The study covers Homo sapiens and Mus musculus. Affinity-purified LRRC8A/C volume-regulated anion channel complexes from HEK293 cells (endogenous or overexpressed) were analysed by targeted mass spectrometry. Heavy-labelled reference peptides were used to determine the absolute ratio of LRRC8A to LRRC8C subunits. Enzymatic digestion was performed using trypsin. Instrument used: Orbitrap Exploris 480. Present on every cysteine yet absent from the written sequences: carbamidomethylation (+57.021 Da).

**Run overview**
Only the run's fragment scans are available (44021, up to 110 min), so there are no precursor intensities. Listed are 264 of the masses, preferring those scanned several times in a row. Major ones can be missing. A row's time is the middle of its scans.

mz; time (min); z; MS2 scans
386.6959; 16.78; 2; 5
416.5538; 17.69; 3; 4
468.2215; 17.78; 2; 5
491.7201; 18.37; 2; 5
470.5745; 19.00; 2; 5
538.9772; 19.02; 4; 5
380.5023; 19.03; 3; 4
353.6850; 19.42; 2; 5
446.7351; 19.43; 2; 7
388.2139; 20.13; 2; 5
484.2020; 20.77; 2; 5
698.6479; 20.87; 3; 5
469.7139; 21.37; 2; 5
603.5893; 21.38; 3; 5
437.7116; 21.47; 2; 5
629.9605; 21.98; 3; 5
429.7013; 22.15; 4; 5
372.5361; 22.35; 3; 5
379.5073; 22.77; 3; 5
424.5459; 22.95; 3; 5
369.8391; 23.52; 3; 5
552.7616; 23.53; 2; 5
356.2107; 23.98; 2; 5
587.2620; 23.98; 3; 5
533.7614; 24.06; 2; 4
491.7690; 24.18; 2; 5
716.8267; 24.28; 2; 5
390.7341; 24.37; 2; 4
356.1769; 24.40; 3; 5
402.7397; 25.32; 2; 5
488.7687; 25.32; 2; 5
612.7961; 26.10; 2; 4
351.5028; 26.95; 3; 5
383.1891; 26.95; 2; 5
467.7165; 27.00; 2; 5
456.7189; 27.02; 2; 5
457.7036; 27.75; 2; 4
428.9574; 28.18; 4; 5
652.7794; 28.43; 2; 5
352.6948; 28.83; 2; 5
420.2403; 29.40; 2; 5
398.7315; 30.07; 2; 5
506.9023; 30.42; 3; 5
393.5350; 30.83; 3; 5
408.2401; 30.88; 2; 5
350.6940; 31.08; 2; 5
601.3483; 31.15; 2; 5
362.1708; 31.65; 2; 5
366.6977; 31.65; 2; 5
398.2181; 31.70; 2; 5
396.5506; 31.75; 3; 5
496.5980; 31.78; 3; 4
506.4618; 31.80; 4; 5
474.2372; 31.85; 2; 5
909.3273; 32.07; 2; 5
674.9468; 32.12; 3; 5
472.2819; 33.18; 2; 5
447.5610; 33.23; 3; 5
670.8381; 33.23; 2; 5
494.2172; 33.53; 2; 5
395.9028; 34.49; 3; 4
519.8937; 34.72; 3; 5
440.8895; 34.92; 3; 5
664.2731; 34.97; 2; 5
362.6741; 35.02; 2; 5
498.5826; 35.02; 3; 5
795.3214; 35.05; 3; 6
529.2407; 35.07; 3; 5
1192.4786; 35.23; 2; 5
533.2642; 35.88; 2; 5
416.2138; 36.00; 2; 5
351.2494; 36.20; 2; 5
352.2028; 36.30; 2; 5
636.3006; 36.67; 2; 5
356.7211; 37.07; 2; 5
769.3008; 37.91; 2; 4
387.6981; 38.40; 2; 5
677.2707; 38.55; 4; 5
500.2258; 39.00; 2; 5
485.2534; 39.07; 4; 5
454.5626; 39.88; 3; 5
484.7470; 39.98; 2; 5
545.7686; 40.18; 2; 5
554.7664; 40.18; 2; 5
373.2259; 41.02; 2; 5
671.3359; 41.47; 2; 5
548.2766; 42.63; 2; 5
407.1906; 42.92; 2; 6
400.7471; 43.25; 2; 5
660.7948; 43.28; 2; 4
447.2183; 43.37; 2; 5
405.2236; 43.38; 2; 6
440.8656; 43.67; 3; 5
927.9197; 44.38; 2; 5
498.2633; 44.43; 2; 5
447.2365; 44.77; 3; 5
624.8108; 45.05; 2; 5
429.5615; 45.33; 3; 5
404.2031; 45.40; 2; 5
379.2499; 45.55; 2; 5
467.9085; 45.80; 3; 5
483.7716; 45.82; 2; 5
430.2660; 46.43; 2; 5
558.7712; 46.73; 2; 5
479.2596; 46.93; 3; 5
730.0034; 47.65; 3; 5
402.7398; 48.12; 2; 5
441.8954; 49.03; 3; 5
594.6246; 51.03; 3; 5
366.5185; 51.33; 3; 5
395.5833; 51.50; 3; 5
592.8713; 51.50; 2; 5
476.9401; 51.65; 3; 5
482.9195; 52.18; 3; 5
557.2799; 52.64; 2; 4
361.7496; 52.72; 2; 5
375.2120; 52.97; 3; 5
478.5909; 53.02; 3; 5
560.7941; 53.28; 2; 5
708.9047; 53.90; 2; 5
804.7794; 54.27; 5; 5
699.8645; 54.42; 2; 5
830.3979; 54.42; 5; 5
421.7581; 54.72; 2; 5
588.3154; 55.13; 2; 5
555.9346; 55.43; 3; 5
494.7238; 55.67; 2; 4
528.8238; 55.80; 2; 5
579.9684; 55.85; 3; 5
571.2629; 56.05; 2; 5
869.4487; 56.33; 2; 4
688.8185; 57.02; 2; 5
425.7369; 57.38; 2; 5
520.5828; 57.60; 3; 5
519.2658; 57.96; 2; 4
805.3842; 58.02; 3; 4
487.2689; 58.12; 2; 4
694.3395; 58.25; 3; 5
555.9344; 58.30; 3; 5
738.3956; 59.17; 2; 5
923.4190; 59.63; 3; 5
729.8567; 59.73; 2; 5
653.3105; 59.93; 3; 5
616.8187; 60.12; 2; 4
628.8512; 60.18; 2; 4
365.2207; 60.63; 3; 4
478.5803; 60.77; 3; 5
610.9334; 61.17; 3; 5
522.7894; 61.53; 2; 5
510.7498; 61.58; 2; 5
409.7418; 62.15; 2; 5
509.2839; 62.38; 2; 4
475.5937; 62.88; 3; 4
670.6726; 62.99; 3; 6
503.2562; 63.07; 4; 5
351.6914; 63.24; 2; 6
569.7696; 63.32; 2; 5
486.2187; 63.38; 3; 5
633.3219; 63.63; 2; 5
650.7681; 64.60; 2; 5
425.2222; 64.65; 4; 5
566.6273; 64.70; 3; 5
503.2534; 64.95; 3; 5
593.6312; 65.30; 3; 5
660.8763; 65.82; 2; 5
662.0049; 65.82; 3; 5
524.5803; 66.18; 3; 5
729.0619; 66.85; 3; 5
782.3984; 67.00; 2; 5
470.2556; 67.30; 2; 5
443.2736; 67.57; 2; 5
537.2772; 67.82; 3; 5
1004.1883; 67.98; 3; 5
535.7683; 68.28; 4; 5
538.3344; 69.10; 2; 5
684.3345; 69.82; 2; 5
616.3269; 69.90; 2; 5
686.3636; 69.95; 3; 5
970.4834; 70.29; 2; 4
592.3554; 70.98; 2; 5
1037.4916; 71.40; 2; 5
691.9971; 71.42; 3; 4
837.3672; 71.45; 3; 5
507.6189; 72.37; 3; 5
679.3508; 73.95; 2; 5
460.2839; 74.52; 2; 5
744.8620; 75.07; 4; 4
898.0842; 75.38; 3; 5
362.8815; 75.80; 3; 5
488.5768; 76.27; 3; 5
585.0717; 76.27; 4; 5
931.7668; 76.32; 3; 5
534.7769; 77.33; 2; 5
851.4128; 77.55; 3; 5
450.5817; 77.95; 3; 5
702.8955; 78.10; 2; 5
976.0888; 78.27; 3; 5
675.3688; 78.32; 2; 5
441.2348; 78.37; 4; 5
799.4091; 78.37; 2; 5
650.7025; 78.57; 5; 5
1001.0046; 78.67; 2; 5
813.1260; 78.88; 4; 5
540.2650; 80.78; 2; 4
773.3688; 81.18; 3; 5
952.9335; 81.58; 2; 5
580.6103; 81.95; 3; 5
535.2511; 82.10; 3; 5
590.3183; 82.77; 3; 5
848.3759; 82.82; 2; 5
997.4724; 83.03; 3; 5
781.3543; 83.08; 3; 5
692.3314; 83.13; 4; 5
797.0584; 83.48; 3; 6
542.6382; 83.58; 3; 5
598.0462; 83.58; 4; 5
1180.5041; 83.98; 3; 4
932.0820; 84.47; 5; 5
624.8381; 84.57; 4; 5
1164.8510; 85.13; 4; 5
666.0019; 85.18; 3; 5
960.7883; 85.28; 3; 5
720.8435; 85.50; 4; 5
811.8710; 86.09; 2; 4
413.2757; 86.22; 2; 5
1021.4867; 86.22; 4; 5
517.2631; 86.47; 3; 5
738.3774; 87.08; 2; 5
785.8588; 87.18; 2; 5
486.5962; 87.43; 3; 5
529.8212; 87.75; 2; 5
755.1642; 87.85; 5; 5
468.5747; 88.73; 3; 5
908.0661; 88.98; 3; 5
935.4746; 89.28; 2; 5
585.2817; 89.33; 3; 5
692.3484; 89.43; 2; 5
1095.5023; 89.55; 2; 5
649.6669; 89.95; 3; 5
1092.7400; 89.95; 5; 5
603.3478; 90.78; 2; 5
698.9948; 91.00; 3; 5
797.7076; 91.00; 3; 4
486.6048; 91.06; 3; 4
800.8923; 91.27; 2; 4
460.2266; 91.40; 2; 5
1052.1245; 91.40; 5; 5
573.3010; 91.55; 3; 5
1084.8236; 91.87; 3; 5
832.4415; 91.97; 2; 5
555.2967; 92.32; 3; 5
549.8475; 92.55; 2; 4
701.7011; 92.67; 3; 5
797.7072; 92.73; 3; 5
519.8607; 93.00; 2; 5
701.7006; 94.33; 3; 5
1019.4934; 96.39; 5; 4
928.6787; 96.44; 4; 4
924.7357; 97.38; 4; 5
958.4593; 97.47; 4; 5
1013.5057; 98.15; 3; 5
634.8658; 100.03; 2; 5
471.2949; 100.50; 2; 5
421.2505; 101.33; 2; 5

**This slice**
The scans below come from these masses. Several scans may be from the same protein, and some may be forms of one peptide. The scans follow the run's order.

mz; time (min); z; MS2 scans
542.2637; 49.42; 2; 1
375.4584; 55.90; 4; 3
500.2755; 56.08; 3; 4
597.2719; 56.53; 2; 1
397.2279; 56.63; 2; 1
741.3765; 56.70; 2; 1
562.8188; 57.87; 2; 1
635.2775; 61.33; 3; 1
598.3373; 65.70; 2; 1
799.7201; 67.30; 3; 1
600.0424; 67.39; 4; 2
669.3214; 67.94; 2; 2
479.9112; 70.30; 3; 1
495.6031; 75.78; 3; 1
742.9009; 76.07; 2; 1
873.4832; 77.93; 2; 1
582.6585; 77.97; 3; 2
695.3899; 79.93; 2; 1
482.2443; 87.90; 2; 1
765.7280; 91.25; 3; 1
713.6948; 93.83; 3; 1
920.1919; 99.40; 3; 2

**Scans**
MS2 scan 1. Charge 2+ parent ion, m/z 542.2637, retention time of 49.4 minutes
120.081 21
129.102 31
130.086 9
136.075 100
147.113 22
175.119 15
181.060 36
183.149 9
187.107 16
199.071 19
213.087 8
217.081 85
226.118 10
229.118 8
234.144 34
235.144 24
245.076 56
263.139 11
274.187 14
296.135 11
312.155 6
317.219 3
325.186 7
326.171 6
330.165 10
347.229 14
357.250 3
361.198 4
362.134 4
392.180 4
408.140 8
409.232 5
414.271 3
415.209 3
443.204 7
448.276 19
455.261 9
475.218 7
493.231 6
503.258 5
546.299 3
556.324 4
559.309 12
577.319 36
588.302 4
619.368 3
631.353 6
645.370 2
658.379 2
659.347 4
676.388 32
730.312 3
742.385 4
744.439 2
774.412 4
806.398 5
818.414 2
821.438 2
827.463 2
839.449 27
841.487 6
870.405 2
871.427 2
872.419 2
Identified fragments: 129.102 [y1-H2O+] | 130.086 [y1-NH3+] | 136.075 [immonium Y] | 147.113 [y1+] | 217.081 [a2+] | 229.118 [int(VE)] | 234.144 [y2+] | 235.144 [int(YV-CO)] | 245.076 [b2+] | 263.139 [int(YV)] | 312.155 [int(VET-H2O)] | 330.165 [int(VET)] | 347.229 [y3+] | 392.180 [int(EYV)] | 408.140 [b3+] | 448.276 [y4+] | 493.231 [int(YVET)] | 559.309 [y5-H2O+] | 577.319 [y5+] | 658.379 [y6-H2O+] | 676.388 [y6+] | 821.438 [y7-H2O+] | 839.449 [y7+]
Suggested sequence: DEYVETLSK 99%

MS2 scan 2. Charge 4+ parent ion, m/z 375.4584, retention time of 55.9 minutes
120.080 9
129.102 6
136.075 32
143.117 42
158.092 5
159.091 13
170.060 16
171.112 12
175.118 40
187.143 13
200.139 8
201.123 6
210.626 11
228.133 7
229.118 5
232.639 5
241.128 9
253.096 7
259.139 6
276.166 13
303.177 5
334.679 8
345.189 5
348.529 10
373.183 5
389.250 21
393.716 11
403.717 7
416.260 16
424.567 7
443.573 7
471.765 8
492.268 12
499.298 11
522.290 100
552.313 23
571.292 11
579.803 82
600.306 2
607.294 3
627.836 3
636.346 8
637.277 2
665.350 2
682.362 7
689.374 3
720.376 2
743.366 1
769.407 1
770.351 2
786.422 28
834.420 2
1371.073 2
Identified fragments: 136.075 [immonium Y] | 143.117 [a2+] | 158.092 [y1-NH3+] | 171.112 [b2+] | 175.118 [y1+] | 200.139 [a3+] | 201.123 [int(LD-CO)] | 228.133 [b3+] | 229.118 [int(LD)] | 259.139 [y2-NH3+] | 276.166 [y2+] | 345.189 [y5++] | 348.529 [y8+++] | 373.183 [int(DTR)] | 389.250 [y3+] | 393.716 [y6++] | 424.567 [y10+++] | 443.573 [y11+++] | 471.765 [y7++] | 492.268 [int(TRPH)] | 522.290 [y8++] | 552.313 [y4+] | 571.292 [y9-NH3++] | 579.803 [y9++] | 627.836 [y10-NH3++] | 636.346 [y10++] | 689.374 [y5+] | 786.422 [y6+]
Suggested sequence: LGGLDTRPHYITR 99%

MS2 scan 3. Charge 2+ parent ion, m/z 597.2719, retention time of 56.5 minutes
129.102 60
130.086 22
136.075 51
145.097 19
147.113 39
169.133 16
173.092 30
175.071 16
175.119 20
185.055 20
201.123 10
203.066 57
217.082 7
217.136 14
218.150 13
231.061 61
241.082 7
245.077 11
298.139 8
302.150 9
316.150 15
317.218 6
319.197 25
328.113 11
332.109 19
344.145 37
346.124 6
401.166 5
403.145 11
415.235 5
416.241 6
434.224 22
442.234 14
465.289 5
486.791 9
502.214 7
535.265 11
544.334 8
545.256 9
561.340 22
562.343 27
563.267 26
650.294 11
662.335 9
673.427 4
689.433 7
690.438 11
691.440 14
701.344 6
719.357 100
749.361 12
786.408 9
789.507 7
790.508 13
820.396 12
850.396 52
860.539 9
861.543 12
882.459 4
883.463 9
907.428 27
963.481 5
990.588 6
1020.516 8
Identified fragments: 129.102 [y1-H2O+] | 130.086 [y1-NH3+] | 145.097 [int(TA-CO)] | 147.113 [y1+] | 173.092 [int(TA)] | 201.123 [y2-NH3+] | 203.066 [a2+] | 217.082 [int(DT)] | 218.150 [y2+] | 231.061 [b2+] | 245.077 [int(ED)] | 316.150 [a3+] | 319.197 [y3+] | 328.113 [int(EDT-H2O)] | 344.145 [b3+] | 346.124 [int(EDT)] | 401.166 [int(GVED)] | 434.224 [y4+] | 545.256 [y5-H2O+] | 563.267 [y5+] | 662.335 [y6+] | 701.344 [y7-H2O+] | 719.357 [y7+] | 850.396 [y8+] | 963.481 [y9+]
Suggested sequence: DDLMGVEDTAK 99%
Probably mixed in: SDEAVKPFGLK [z=2] - 317.218 [y3+] | 332.109 [b3+] | 403.145 [b4+] | 502.214 [b5+] | 561.340 [y5+] | 689.433 [y6+]

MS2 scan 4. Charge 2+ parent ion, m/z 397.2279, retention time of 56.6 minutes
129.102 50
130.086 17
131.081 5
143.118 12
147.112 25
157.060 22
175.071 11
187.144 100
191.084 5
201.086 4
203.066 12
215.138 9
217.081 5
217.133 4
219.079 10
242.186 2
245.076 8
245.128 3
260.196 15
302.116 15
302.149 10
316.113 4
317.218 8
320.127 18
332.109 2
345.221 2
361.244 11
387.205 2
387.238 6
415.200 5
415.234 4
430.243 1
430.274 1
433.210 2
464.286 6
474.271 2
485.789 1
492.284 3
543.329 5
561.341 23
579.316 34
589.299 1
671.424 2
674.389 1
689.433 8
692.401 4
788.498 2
Identified fragments: 129.102 [y1-H2O+] | 130.086 [y1-NH3+] | 147.112 [y1+] | 187.144 [a2+] | 191.084 [int(SM-CO)] | 215.138 [b2+] | 219.079 [int(SM)] | 242.186 [y2-H2O+] | 260.196 [y2+] | 302.116 [int(SMT-H2O)] | 320.127 [int(SMT)] | 361.244 [y3+] | 415.200 [b4-H2O+] | 433.210 [b4+] | 474.271 [y4-H2O+] | 492.284 [y4+] | 579.316 [y5+] | 674.389 [y6-H2O+] | 692.401 [y6+]
Suggested sequence: TLSMTLK 99%
Probably mixed in: SDEAVKPFGLK [z=3] - 203.066 [b2+] | 317.218 [y3+] | 332.109 [b3+] | 464.286 [y4+] | 561.341 [y5+] | 689.433 [y6+] | 788.498 [y7+]

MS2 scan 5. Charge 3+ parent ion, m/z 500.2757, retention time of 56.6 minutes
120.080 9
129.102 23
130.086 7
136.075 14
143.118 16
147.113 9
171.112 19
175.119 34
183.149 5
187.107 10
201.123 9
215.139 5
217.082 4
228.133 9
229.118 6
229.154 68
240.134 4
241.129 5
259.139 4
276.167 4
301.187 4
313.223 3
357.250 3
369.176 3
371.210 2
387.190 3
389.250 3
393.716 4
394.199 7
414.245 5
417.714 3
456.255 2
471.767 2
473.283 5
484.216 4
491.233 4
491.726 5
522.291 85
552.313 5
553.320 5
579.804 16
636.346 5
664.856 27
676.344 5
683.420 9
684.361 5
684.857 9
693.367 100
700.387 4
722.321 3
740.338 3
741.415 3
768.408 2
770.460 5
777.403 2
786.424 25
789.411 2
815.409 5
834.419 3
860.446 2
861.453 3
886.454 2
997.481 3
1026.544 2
Same neutral mass as scan 2, in a different charge state. Shared peaks include that scan's y3+, y4+, y6+, y6++, y7++, y8++, y9++ and y10++.
Identified fragments: 136.075 [immonium Y] | 143.118 [a2+] | 171.112 [b2+] | 175.119 [y1+] | 201.123 [int(LD-CO)] | 215.139 [int(IT)] | 217.082 [int(DT)] | 228.133 [b3+] | 229.118 [int(LD)] | 259.139 [y2-NH3+] | 276.167 [y2+] | 387.190 [int(GLDT)] | 389.250 [y3+] | 393.716 [y6++] | 471.767 [y7++] | 522.291 [y8++] | 552.313 [y4+] | 579.804 [y9++] | 636.346 [y10++] | 664.856 [y11++] | 684.361 [y12-H2O++] | 684.857 [y12-NH3++] | 693.367 [y12++] | 768.408 [y6-H2O+] | 786.424 [y6+] | 1026.544 [y8-NH3+]
Suggested sequence: LGGLDTRPHYITR 99%

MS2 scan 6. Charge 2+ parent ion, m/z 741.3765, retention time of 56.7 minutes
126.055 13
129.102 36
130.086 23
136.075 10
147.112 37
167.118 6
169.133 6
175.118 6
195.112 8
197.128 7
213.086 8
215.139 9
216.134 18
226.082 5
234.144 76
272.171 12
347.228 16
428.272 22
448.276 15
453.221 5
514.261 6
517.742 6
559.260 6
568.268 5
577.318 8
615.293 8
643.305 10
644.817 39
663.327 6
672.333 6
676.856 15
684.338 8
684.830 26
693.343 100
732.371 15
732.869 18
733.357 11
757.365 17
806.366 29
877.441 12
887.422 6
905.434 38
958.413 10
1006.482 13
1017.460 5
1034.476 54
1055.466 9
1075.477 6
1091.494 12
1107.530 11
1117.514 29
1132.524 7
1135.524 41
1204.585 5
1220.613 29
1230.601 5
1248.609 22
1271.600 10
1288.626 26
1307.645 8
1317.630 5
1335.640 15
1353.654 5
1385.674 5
Compared with scan 1, this peptide measures about 398.23 Da heavier. Shared peaks include scan 1's y1+, y2+, y3+, y4+ and y5+. Moved by the same mass: that scan's b2+ to 643.305 (b5+ here), b3+ to 806.366 (b6+ here).
Identified fragments: 129.102 [y1-H2O+] | 130.086 [y1-NH3+] | 136.075 [immonium Y] | 147.112 [y1+] | 215.139 [a2+] | 216.134 [y2-H2O+] | 234.144 [y2+] | 347.228 [y3+] | 448.276 [y4+] | 453.221 [b7++] | 514.261 [b4+] | 517.742 [b8++] | 559.260 [b9-H2O++] | 568.268 [b9++] | 577.318 [y5+] | 643.305 [b5+] | 676.856 [y11++] | 732.371 [parent-H2O++] | 732.869 [parent-NH3++] | 806.366 [b6+] | 877.441 [a7+] | 887.422 [b7-H2O+] | 905.434 [b7+] | 1006.482 [a8+] | 1017.460 [b8-NH3+] | 1034.476 [b8+] | 1107.530 [a9+] | 1117.514 [b9-H2O+] | 1135.524 [b9+] | 1220.613 [a10+] | 1230.601 [b10-H2O+] | 1248.609 [b10+] | 1307.645 [a11+] | 1317.630 [b11-H2O+] | 1335.640 [b11+]
Suggested sequence: EIRDEYVETLSK 99%

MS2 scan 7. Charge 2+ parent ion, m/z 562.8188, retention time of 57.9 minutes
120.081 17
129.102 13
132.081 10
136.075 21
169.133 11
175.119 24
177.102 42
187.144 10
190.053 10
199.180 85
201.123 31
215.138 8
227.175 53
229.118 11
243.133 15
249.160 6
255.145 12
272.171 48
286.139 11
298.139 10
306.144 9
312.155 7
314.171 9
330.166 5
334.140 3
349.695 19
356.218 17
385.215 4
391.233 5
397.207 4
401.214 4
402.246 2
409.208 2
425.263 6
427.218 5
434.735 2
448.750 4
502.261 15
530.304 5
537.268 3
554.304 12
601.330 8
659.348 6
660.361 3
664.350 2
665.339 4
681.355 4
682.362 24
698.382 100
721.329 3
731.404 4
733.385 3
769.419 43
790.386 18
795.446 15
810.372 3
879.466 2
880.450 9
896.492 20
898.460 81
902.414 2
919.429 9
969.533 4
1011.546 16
Identified fragments: 175.119 [y1+] | 199.180 [a2+] | 201.123 [int(VT)] | 215.138 [int(LE-CO)] | 227.175 [b2+] | 243.133 [int(LE)] | 255.145 [y2-NH3+] | 272.171 [y2+] | 298.139 [int(EAP)] | 312.155 [int(VTE-H2O)] | 314.171 [int(LEA)] | 330.166 [int(VTE)] | 349.695 [y6++] | 356.218 [b3+] | 385.215 [y7++] | 397.207 [int(EAPV)] | 401.214 [y3+] | 427.218 [int(PVTE)] | 502.261 [y4+] | 554.304 [parent-NH3++] | 601.330 [y5+] | 681.355 [y6-NH3+] | 698.382 [y6+] | 769.419 [y7+] | 880.450 [y8-H2O+] | 898.460 [y8+] | 1011.546 [y9+]
Suggested sequence: ILEAPVTEPR 99%

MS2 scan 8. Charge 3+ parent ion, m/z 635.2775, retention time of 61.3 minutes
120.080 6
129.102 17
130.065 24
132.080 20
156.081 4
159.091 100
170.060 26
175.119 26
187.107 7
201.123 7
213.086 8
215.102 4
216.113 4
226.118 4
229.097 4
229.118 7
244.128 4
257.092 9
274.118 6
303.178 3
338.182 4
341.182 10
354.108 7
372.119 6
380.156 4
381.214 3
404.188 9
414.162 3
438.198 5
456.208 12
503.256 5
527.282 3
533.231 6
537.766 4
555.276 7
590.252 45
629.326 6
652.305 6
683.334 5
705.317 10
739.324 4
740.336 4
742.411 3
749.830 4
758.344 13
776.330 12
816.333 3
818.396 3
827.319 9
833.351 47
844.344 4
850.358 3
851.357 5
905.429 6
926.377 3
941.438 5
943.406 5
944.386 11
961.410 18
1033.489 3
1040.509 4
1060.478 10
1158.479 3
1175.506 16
Identified fragments: 159.091 [immonium W] | 175.119 [y1+] | 187.107 [int(DV-CO)] | 213.086 [int(DP)] | 215.102 [int(DV)] | 244.128 [int(DK)] | 274.118 [b2+] | 341.182 [int(PDK)] | 380.156 [y6-NH3++] | 404.188 [y3+] | 414.162 [b7-NH3++] | 456.208 [int(DPDK)] | 533.231 [y4+] | 555.276 [int(PDKDV)] | 590.252 [y5+] | 652.305 [y11++] | 683.334 [int(PDKDVQ)] | 749.830 [y13-NH3++] | 758.344 [y13++] | 776.330 [y6+] | 816.333 [y7-NH3+] | 827.319 [b7-NH3+] | 833.351 [y7+] | 844.344 [b7+] | 943.406 [b8+] | 944.386 [y8-NH3+] | 961.410 [y8+] | 1060.478 [y9+] | 1158.479 [y10-NH3+] | 1175.506 [y10+]
Suggested sequence: WSDPDKDVQGWGENDR 99%

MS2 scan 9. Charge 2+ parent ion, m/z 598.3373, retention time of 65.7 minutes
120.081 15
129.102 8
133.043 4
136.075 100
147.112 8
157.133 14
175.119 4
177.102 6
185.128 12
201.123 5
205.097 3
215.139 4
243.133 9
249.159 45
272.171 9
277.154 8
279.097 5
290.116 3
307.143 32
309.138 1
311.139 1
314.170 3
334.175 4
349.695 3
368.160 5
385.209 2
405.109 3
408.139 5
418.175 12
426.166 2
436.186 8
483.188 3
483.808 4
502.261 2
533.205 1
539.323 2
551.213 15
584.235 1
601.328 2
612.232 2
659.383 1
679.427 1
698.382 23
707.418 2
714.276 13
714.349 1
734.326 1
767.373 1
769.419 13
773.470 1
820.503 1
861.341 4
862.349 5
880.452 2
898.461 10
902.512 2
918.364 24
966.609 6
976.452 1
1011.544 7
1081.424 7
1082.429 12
Relative to scan 7, the neutral mass is about 71.04 Da heavier. The peaks in common include scan 7's y4+, y5+, y6+, y6++, y7+, y7++, y8+ and y9+.
Identified fragments: 157.133 [a2+] | 175.119 [y1+] | 185.128 [b2+] | 272.171 [y2+] | 349.695 [y6++] | 385.209 [y7++] | 502.261 [y4+] | 601.328 [y5+] | 698.382 [y6+] | 769.419 [y7+] | 880.452 [y8-H2O+] | 898.461 [y8+] | 1011.544 [y9+]
Suggested sequence: AILEAPVTEPR 99%

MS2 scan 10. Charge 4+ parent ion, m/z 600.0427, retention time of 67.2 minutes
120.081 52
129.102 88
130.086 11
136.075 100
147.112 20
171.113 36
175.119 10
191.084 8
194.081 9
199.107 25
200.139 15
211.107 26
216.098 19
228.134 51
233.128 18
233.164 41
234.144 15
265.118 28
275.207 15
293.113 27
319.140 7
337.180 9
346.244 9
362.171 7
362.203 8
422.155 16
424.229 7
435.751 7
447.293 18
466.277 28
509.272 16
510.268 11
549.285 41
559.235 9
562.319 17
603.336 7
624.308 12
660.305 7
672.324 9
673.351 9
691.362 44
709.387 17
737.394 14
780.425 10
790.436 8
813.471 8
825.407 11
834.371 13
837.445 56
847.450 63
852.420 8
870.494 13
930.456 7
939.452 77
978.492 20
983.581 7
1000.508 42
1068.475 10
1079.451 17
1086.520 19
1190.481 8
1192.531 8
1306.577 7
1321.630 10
Identified fragments: 129.102 [y1-H2O+] | 130.086 [y1-NH3+] | 136.075 [immonium Y] | 147.112 [y1+] | 171.113 [int(VA)] | 200.139 [a2+] | 211.107 [b2-NH3+] | 228.134 [b2+] | 265.118 [int(YE-CO)] | 275.207 [y2+] | 293.113 [int(YE)] | 337.180 [y6-H2O++] | 346.244 [y3+] | 422.155 [int(YEE)] | 424.229 [y8++] | 447.293 [y4+] | 562.319 [y5+] | 673.351 [y6-H2O+] | 691.362 [y6+] | 790.436 [y7+] | 825.407 [y15++] | 847.450 [y8+] | 930.456 [y17-H2O++] | 939.452 [y17++] | 978.492 [y9+] | 1306.577 [b11+] | 1321.630 [y12+]
Suggested sequence: VQYEEVAEKDDLMGVEDTAKK 99%
Probably mixed in: TPYGASIFQSK [z=2] - 199.107 [b2+] | 234.144 [y2+] | 362.171 [b3+] | 362.203 [y3+] | 509.272 [y4+] | 709.387 [y6+] | 780.425 [y7+] | 837.445 [y8+] | 1000.508 [y9+]

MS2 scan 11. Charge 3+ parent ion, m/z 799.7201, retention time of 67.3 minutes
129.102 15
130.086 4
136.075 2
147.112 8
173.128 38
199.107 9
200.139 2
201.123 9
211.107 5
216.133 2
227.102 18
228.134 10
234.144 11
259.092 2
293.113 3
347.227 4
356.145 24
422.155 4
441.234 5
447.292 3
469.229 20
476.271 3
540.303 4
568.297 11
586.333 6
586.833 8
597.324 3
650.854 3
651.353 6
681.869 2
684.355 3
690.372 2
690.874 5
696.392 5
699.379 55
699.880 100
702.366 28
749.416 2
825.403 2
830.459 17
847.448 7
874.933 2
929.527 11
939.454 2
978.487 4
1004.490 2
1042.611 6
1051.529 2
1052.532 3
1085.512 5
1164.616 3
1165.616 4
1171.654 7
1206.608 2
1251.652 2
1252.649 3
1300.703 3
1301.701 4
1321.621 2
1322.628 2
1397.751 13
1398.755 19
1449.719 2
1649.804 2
Same neutral mass as scan 10, at another charge and at about the same time. Shared peaks include scan 10's b2+, y1+, y4+, y8+, y9+, y12+, y15++ and y17++.
Identified fragments: 129.102 [y1-H2O+] | 130.086 [y1-NH3+] | 136.075 [immonium Y] | 147.112 [y1+] | 200.139 [a2+] | 211.107 [b2-NH3+] | 228.134 [b2+] | 447.292 [y4+] | 825.403 [y15++] | 847.448 [y8+] | 874.933 [y16++] | 939.454 [y17++] | 978.487 [y9+] | 1085.512 [y19++] | 1206.608 [y11+] | 1321.621 [y12+] | 1322.628 [y12+ isotope] | 1449.719 [y13+] | 1649.804 [y15+]
Suggested sequence: VQYEEVAEKDDLMGVEDTAKK 90%
Probably mixed in: TVPEELVKPEELSK [z=2] - 201.123 [b2+] | 234.144 [y2+] | 347.227 [y3+] | 476.271 [y4+] | 702.366 [y6+] | 830.459 [y7+] | 929.527 [y8+] | 1042.611 [y9+] | 1171.654 [y10+] | 1300.703 [y11+] | 1397.751 [y12+]

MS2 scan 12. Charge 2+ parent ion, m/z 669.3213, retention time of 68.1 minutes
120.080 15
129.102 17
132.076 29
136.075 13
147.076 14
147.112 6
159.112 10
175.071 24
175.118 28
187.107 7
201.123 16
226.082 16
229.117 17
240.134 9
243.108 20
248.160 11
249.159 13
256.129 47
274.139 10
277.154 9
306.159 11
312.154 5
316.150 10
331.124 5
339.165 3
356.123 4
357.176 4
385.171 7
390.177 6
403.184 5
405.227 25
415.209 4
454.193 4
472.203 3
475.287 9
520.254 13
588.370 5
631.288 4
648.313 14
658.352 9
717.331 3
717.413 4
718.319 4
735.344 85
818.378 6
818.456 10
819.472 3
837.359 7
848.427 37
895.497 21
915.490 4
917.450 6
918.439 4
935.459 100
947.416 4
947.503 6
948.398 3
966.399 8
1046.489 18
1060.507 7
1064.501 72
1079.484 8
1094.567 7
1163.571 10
Identified fragments: 147.076 [a2+] | 159.112 [int(SV-CO)] | 175.071 [b2+] | 175.118 [y1+] | 187.107 [int(SV)] | 201.123 [int(SL)] | 229.117 [int(VE)] | 256.129 [b3-H2O+] | 274.139 [b3+] | 306.159 [y2+] | 316.150 [int(SVE)] | 331.124 [int(SQD)] | 385.171 [b4-H2O+] | 403.184 [b4+] | 405.227 [y3+] | 472.203 [b5-H2O+] | 520.254 [y4+] | 631.288 [y5-NH3+] | 648.313 [y5+] | 717.331 [y6-H2O+] | 718.319 [y6-NH3+] | 735.344 [y6+] | 848.427 [y7+] | 917.450 [y8-H2O+] | 918.439 [y8-NH3+] | 935.459 [y8+] | 1046.489 [y9-H2O+] | 1064.501 [y9+] | 1163.571 [y10+]
Suggested sequence: SSVESLSQDVMR 99%

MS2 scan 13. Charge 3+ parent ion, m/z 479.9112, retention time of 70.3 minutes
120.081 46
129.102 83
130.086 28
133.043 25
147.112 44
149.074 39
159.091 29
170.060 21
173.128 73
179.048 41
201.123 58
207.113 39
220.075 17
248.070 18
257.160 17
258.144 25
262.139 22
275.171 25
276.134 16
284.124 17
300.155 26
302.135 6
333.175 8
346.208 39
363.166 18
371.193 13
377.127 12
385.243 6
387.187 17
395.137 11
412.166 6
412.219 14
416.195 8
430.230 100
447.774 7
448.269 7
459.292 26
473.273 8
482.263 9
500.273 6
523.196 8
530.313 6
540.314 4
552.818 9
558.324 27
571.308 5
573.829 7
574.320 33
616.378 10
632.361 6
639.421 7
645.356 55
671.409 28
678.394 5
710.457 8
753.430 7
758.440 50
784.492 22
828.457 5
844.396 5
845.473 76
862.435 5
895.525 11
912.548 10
Identified fragments: 120.081 [immonium F] | 129.102 [y1-H2O+] | 130.086 [y1-NH3+] | 133.043 [immonium C(cam)] | 147.112 [y1+] | 262.139 [y2+] | 284.124 [int(PAD)] | 333.175 [y3+] | 363.166 [int(SFQ)] | 377.127 [int(CSF-H2O)] | 395.137 [int(CSF)] | 412.219 [y4-H2O+] | 430.230 [y4+] | 447.774 [y8-H2O++] | 448.269 [y8-NH3++] | 523.196 [int(CSFQ)] | 530.313 [y9++] | 540.314 [y5-H2O+] | 558.324 [y5+] | 573.829 [y10++] | 671.409 [y6+] | 784.492 [y7+] | 895.525 [y8-NH3+] | 912.548 [y8+]
Suggested sequence: MCSFQILKPADK 99%

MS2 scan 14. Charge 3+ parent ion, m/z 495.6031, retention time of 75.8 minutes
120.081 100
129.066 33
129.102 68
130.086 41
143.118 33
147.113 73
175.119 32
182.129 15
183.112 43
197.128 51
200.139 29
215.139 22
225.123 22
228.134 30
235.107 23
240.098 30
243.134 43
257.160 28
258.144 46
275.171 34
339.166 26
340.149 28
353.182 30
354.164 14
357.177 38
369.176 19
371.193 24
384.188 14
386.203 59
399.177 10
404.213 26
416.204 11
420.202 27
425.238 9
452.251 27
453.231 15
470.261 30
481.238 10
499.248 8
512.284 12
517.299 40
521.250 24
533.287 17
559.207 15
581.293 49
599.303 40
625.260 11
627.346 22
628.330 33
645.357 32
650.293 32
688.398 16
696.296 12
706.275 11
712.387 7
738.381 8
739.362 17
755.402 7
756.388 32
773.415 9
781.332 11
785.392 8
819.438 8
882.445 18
Identified fragments: 129.102 [y1-H2O+] | 130.086 [y1-NH3+] | 147.113 [y1+] | 200.139 [a2+] | 215.139 [int(EL-CO)] | 225.123 [int(EL-H2O)] | 228.134 [b2+] | 243.134 [int(EL)] | 257.160 [y2-H2O+] | 258.144 [y2-NH3+] | 275.171 [y2+] | 339.166 [b3-H2O+] | 340.149 [b3-NH3+] | 353.182 [int(ELQ-H2O)] | 357.177 [b3+] | 371.193 [int(ELQ)] | 386.203 [y3-H2O+] | 404.213 [y3+] | 452.251 [b4-H2O+] | 453.231 [b4-NH3+] | 470.261 [b4+] | 499.248 [int(ELQQ)] | 517.299 [y4+] | 581.293 [b5-H2O+] | 599.303 [b5+] | 627.346 [y5-H2O+] | 628.330 [y5-NH3+] | 645.357 [y5+] | 712.387 [b6+] | 755.402 [y6-H2O+] | 756.388 [y6-NH3+] | 773.415 [y6+]
Suggested sequence: QVELELQQIEQK 99%

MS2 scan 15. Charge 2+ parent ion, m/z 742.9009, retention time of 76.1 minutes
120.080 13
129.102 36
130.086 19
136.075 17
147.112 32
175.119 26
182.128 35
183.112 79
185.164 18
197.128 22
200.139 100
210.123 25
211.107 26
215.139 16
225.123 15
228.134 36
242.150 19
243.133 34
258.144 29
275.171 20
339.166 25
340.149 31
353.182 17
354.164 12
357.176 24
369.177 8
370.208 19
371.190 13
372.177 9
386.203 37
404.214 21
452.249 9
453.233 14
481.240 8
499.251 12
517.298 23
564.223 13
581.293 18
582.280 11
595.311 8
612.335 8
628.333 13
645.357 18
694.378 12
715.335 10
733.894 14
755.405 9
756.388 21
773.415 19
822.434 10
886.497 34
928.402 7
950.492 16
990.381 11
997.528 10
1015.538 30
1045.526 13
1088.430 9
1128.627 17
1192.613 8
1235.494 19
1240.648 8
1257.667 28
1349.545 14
The same neutral mass as scan 14, in a different charge state and at about the same time. Shared peaks include scan 14's b2+, b3+, y1+, y2+, y3+, y4+, y5+ and y6+.
Identified fragments: 129.102 [y1-H2O+] | 130.086 [y1-NH3+] | 147.112 [y1+] | 200.139 [a2+] | 210.123 [b2-H2O+] | 211.107 [b2-NH3+] | 215.139 [int(EL-CO)] | 225.123 [int(EL-H2O)] | 228.134 [b2+] | 242.150 [int(LQ)] | 243.133 [int(EL)] | 258.144 [y2-NH3+] | 275.171 [y2+] | 339.166 [b3-H2O+] | 340.149 [b3-NH3+] | 353.182 [int(ELQ-H2O)] | 354.164 [int(ELE-H2O)] | 357.176 [b3+] | 370.208 [int(LQQ)] | 371.190 [int(ELQ)] | 372.177 [int(ELE)] | 386.203 [y3-H2O+] | 404.214 [y3+] | 452.249 [b4-H2O+] | 453.233 [b4-NH3+] | 499.251 [int(ELQQ)] | 517.298 [y4+] | 581.293 [b5-H2O+] | 582.280 [b5-NH3+] | 628.333 [y5-NH3+] | 645.357 [y5+] | 694.378 [b6-H2O+] | 733.894 [parent-H2O++] | 755.405 [y6-H2O+] | 756.388 [y6-NH3+] | 773.415 [y6+] | 822.434 [b7-H2O+] | 886.497 [y7+] | 950.492 [b8-H2O+] | 997.528 [y8-H2O+] | 1015.538 [y8+] | 1128.627 [y9+] | 1192.613 [b10-H2O+] | 1240.648 [y10-NH3+] | 1257.667 [y10+]
Suggested sequence: QVELELQQIEQK 99%

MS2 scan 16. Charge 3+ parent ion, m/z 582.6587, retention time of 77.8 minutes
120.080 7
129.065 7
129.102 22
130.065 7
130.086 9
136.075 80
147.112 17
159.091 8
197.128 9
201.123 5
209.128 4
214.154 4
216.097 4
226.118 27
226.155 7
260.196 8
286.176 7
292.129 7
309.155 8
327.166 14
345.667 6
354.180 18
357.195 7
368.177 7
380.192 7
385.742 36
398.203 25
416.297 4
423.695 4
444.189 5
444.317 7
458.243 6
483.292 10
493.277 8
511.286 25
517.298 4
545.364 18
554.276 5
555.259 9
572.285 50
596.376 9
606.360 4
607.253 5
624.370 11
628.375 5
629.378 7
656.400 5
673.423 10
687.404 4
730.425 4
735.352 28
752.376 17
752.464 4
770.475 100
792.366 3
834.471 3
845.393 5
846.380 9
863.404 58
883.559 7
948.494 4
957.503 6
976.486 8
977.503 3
Identified fragments: 129.102 [y1-H2O+] | 130.086 [y1-NH3+] | 136.075 [immonium Y] | 147.112 [y1+] | 209.128 [b2-NH3+] | 216.097 [int(TN)] | 226.118 [int(PQ)] | 226.155 [b2+] | 260.196 [y2+] | 286.176 [int(TAL)] | 292.129 [int(YQ)] | 309.155 [int(PQT-H2O)] | 327.166 [int(PQT)] | 357.195 [b3+] | 368.177 [b6++] | 385.742 [y7++] | 398.203 [int(PQTA)] | 423.695 [b7-NH3++] | 444.189 [int(PMTN)] | 444.317 [y4+] | 458.243 [b4+] | 511.286 [int(PQTAL)] | 545.364 [y5+] | 554.276 [b5-H2O+] | 555.259 [b5-NH3+] | 572.285 [b5+] | 607.253 [int(PMTNY)] | 624.370 [int(PQTALL)] | 656.400 [y6-NH3+] | 673.423 [y6+] | 735.352 [b6+] | 752.464 [y7-H2O+] | 770.475 [y7+] | 845.393 [b7-H2O+] | 846.380 [b7-NH3+] | 863.404 [b7+] | 883.559 [y8+] | 948.494 [a8+] | 976.486 [b8+]
Suggested sequence: KPMTNYQIPQTALLK 99%

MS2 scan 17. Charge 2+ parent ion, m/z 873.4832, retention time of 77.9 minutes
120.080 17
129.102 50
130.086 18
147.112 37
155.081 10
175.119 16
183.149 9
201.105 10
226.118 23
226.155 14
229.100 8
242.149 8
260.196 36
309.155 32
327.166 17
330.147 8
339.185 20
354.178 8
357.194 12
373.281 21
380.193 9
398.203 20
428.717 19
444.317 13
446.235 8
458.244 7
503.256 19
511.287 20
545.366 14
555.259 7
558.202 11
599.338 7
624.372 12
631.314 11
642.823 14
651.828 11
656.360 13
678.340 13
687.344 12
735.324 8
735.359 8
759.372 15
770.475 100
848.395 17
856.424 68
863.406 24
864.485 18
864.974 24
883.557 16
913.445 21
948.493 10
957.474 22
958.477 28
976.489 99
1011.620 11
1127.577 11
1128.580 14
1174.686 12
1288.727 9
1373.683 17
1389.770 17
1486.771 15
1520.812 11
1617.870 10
Same neutral mass as scan 16, at another charge and at about the same time. Shared peaks include scan 16's b7+, b8+, y1+, y2+, y4+, y5+, y7+ and y8+.
Identified fragments: 129.102 [y1-H2O+] | 130.086 [y1-NH3+] | 147.112 [y1+] | 201.105 [int(PM-CO)] | 226.118 [int(PQ)] | 226.155 [b2+] | 229.100 [int(PM)] | 242.149 [int(QI)] | 260.196 [y2+] | 309.155 [int(PQT-H2O)] | 327.166 [int(PQT)] | 330.147 [int(PMT)] | 339.185 [b3-H2O+] | 357.194 [b3+] | 373.281 [y3+] | 398.203 [int(PQTA)] | 444.317 [y4+] | 458.244 [b4+] | 511.287 [int(PQTAL)] | 545.366 [y5+] | 555.259 [b5-NH3+] | 624.372 [int(PQTALL)] | 642.823 [b11-H2O++] | 651.828 [b11++] | 678.340 [b12-H2O++] | 687.344 [b12++] | 770.475 [y7+] | 863.406 [b7+] | 864.485 [parent-H2O++] | 864.974 [parent-NH3++] | 883.557 [y8+] | 948.493 [a8+] | 958.477 [b8-H2O+] | 976.489 [b8+] | 1011.620 [y9+] | 1174.686 [y10+] | 1288.727 [y11+] | 1373.683 [b12+] | 1389.770 [y12+] | 1486.771 [b13+] | 1520.812 [y13+] | 1617.870 [y14+]
Suggested sequence: KPMTNYQIPQTALLK 99%

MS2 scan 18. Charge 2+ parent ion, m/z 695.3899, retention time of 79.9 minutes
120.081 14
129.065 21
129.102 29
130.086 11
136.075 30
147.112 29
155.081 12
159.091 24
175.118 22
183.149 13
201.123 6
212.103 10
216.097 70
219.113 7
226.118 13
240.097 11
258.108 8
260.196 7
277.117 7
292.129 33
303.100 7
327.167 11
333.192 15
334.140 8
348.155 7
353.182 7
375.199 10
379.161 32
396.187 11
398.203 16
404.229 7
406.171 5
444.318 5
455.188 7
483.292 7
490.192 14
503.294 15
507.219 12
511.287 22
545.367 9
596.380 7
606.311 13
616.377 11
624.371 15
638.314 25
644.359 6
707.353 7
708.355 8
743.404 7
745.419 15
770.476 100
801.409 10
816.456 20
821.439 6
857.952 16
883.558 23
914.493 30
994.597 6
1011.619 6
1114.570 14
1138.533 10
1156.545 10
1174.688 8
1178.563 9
Relative to scan 17, this peptide measures about 356.19 Da lighter. Recurring here: scan 17's y1+, y2+, y4+, y5+, y7+, y8+, y9+ and y10+. Shifted by that mass: that scan's b7+ to 507.219 (b4+ here).
Identified fragments: 129.102 [y1-H2O+] | 130.086 [y1-NH3+] | 136.075 [immonium Y] | 147.112 [y1+] | 216.097 [b2+] | 260.196 [y2+] | 327.167 [int(PQT)] | 379.161 [b3+] | 398.203 [int(PQTA)] | 406.171 [int(NYQ)] | 444.318 [y4+] | 490.192 [b4-NH3+] | 507.219 [b4+] | 511.287 [int(PQTAL)] | 545.367 [y5+] | 624.371 [int(PQTALL)] | 770.476 [y7+] | 883.558 [y8+] | 994.597 [y9-NH3+] | 1011.619 [y9+] | 1174.688 [y10+]
Suggested sequence: TNYQIPQTALLK 99%

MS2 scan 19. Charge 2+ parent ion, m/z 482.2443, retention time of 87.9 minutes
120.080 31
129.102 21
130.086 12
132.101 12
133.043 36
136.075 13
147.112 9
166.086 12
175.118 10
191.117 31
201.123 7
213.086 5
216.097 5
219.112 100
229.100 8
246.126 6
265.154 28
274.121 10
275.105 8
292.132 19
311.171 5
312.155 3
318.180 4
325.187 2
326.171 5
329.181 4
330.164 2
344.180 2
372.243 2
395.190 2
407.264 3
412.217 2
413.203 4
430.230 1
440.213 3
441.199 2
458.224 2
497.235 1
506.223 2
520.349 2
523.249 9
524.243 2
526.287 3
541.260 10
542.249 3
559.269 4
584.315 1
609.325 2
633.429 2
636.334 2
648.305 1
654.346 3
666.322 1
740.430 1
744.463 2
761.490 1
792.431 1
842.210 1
Identified fragments: 132.101 [y1+] | 133.043 [immonium C(cam)] | 216.097 [b2+] | 274.121 [y2-H2O+] | 292.132 [y2+] | 311.171 [b3-H2O+] | 312.155 [b3-NH3+] | 329.181 [b3+] | 430.230 [a4+] | 440.213 [b4-H2O+] | 441.199 [b4-NH3+] | 458.224 [b4+] | 541.260 [b5-H2O+] | 542.249 [b5-NH3+] | 559.269 [b5+] | 654.346 [b6-H2O+]
Suggested sequence: QSLETICL 99%

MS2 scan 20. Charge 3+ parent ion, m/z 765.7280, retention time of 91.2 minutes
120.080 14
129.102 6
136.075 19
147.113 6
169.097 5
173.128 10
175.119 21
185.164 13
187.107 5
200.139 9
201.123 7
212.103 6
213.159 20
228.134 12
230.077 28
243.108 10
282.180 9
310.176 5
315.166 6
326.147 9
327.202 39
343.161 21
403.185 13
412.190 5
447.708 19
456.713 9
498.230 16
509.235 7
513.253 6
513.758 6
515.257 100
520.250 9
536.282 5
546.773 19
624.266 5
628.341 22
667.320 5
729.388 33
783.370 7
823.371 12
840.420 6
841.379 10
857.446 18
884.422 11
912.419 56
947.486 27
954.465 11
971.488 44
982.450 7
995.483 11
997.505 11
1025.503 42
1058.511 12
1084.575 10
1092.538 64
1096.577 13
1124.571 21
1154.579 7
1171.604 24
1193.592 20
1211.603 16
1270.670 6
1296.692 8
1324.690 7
Identified fragments: 120.080 [immonium F] | 136.075 [immonium Y] | 169.097 [int(VS-H2O)] | 173.128 [int(SI-CO)] | 175.119 [y1+] | 185.164 [int(LV-CO)] | 187.107 [int(VS)] | 200.139 [int(IN-CO)] | 201.123 [int(SI)] | 212.103 [int(PN)] | 213.159 [int(LV)] | 228.134 [int(IN)] | 243.108 [int(NQ)] | 315.166 [int(SIN)] | 412.190 [b7-H2O++] | 447.708 [b8-H2O++] | 456.713 [b8++] | 498.230 [y4-NH3+] | 513.253 [b9++] | 513.758 [b9++ isotope] | 515.257 [y4+] | 520.250 [b4+] | 628.341 [y5+] | 667.320 [b5+] | 729.388 [y6+] | 823.371 [b7-H2O+] | 840.420 [y7-NH3+] | 841.379 [b7+] | 857.446 [y7+] | 884.422 [a8+] | 912.419 [b8+] | 954.465 [y8-NH3+] | 971.488 [y8+] | 997.505 [a9+] | 1025.503 [b9+] | 1084.575 [y9+] | 1096.577 [a10+] | 1124.571 [b10+] | 1154.579 [y10-NH3+] | 1171.604 [y10+] | 1193.592 [b11-H2O+] | 1211.603 [b11+] | 1270.670 [y11+] | 1296.692 [a12+] | 1324.690 [b12+]
Suggested sequence: RYAEFSSALVSINQTIPNER 99%

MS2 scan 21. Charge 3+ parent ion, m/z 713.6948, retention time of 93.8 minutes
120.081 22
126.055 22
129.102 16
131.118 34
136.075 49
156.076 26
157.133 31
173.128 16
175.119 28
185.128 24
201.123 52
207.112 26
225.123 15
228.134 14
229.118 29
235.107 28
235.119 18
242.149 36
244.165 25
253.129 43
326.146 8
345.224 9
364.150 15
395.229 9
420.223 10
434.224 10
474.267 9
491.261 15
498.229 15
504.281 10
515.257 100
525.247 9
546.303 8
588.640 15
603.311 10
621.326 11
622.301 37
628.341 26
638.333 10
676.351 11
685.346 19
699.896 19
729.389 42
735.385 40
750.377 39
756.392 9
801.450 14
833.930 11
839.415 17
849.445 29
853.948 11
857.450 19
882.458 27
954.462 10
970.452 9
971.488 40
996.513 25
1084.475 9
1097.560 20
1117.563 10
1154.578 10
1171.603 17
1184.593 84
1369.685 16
Compared with scan 20, the neutral mass is about 156.10 Da lighter. Shared peaks include that scan's y1+, y4+, y5+, y6+, y7+, y8+ and y10+. Shifted by that mass: scan 20's b4+ to 364.150 (b3+ here).
Identified fragments: 120.081 [immonium F] | 136.075 [immonium Y] | 175.119 [y1+] | 207.112 [a2+] | 235.107 [b2+] | 364.150 [b3+] | 420.223 [y7-H2O++] | 498.229 [y4-NH3+] | 515.257 [y4+] | 628.341 [y5+] | 729.389 [y6+] | 857.450 [y7+] | 954.462 [y8-NH3+] | 971.488 [y8+] | 1154.578 [y10-NH3+] | 1171.603 [y10+]
Suggested sequence: YAEFSSALVSINQTIPNER 99%

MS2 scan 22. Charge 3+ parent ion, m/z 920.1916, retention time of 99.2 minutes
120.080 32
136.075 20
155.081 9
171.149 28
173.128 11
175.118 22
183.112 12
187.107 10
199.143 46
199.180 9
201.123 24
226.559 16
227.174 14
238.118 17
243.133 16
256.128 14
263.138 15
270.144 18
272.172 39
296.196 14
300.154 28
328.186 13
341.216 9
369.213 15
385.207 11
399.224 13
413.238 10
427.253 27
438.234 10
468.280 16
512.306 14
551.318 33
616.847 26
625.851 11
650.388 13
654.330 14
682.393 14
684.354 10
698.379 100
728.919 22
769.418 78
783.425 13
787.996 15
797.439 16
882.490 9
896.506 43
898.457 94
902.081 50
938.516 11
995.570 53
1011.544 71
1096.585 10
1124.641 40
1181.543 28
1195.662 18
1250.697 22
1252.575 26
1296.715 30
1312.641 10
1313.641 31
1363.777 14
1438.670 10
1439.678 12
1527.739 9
Against scan 9, the neutral mass is about 1562.89 Da heavier. The peaks in common include scan 9's y1+, y2+, y6+, y7+, y8+ and y9+.
Identified fragments: 171.149 [int(VV-CO)] | 173.128 [int(VT-CO)] | 175.118 [y1+] | 183.112 [int(VT-H2O)] | 199.143 [int(VV)] | 199.180 [int(IL-CO)] | 201.123 [int(VT)] | 227.174 [int(IL)] | 238.118 [int(PSA-H2O)] | 243.133 [int(EL)] | 256.128 [int(PSA)] | 272.172 [y2+] | 296.196 [int(VVP)] | 300.154 [b3+] | 328.186 [int(LVD)] | 369.213 [int(PSAL)] | 385.207 [int(LVDG)] | 399.224 [int(GELV)] | 413.238 [b4+] | 427.253 [int(AILE)] | 468.280 [int(PSALV)] | 512.306 [b5+] | 684.354 [b7+] | 698.379 [y6+] | 769.418 [y7+] | 797.439 [b8+] | 882.490 [y17++] | 896.506 [b9+] | 898.457 [y8+] | 995.570 [b10+] | 1011.544 [y9+] | 1195.662 [y11+] | 1250.697 [b13+] | 1296.715 [y12+] | 1363.777 [b14+]
Suggested sequence: LGELVDGLVVPSALVTAILEAPVTEPR 99%

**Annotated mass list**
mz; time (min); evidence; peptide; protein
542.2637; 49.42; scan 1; DEYVETLSK; VPS52
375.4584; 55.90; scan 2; LGGLDTRPHYITR; VPS52
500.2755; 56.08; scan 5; LGGLDTRPHYITR; VPS52
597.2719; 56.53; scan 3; DDLMGVEDTAK; VPS52
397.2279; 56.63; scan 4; TLSMTLK; VPS52
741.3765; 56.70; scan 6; EIRDEYVETLSK; VPS52
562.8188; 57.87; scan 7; ILEAPVTEPR; VPS52
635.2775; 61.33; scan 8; WSDPDKDVQGWGENDR; PPP1CA (or a close relative)
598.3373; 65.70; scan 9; AILEAPVTEPR; VPS52
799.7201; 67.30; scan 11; VQYEEVAEKDDLMGVEDTAKK; VPS52
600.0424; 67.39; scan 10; VQYEEVAEKDDLMGVEDTAKK; VPS52
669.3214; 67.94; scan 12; SSVESLSQDVMR; VPS52
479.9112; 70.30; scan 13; MCSFQILKPADK; PPP1CA
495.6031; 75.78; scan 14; QVELELQQIEQK; VPS52
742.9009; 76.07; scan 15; QVELELQQIEQK; VPS52
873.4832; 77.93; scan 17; KPMTNYQIPQTALLK; VPS52
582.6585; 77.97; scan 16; KPMTNYQIPQTALLK; VPS52
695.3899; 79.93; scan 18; TNYQIPQTALLK; VPS52
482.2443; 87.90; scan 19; QSLETICL; PPP1CA (or a close relative)
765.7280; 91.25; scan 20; RYAEFSSALVSINQTIPNER; VPS52
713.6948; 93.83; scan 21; YAEFSSALVSINQTIPNER; VPS52
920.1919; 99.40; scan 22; LGELVDGLVVPSALVTAILEAPVTEPR; VPS52

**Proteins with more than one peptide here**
- Scans 1, 2, 3, 4, 5, 6, 7, 9, 10, 11, 12, 14, 15, 16, 17, 18, 20, 21 and 22: 15 peptides of Vacuolar protein sorting-associated protein 52 homolog (VPS52, Q8N1B4). These scans cover residues 86-97, 168-194, 251-265, 283-294, 310-330, 422-428, 499-531 and 651-662 of its 723 residues.
- Scans 8, 13 and 19: 3 peptides of Serine/threonine-protein phosphatase PP1-alpha catalytic subunit (PPP1CA, P62136). These scans cover residues 99-106, 206-221 and 290-301 of its 330 residues. 2 of the peptides could also come from a close relative.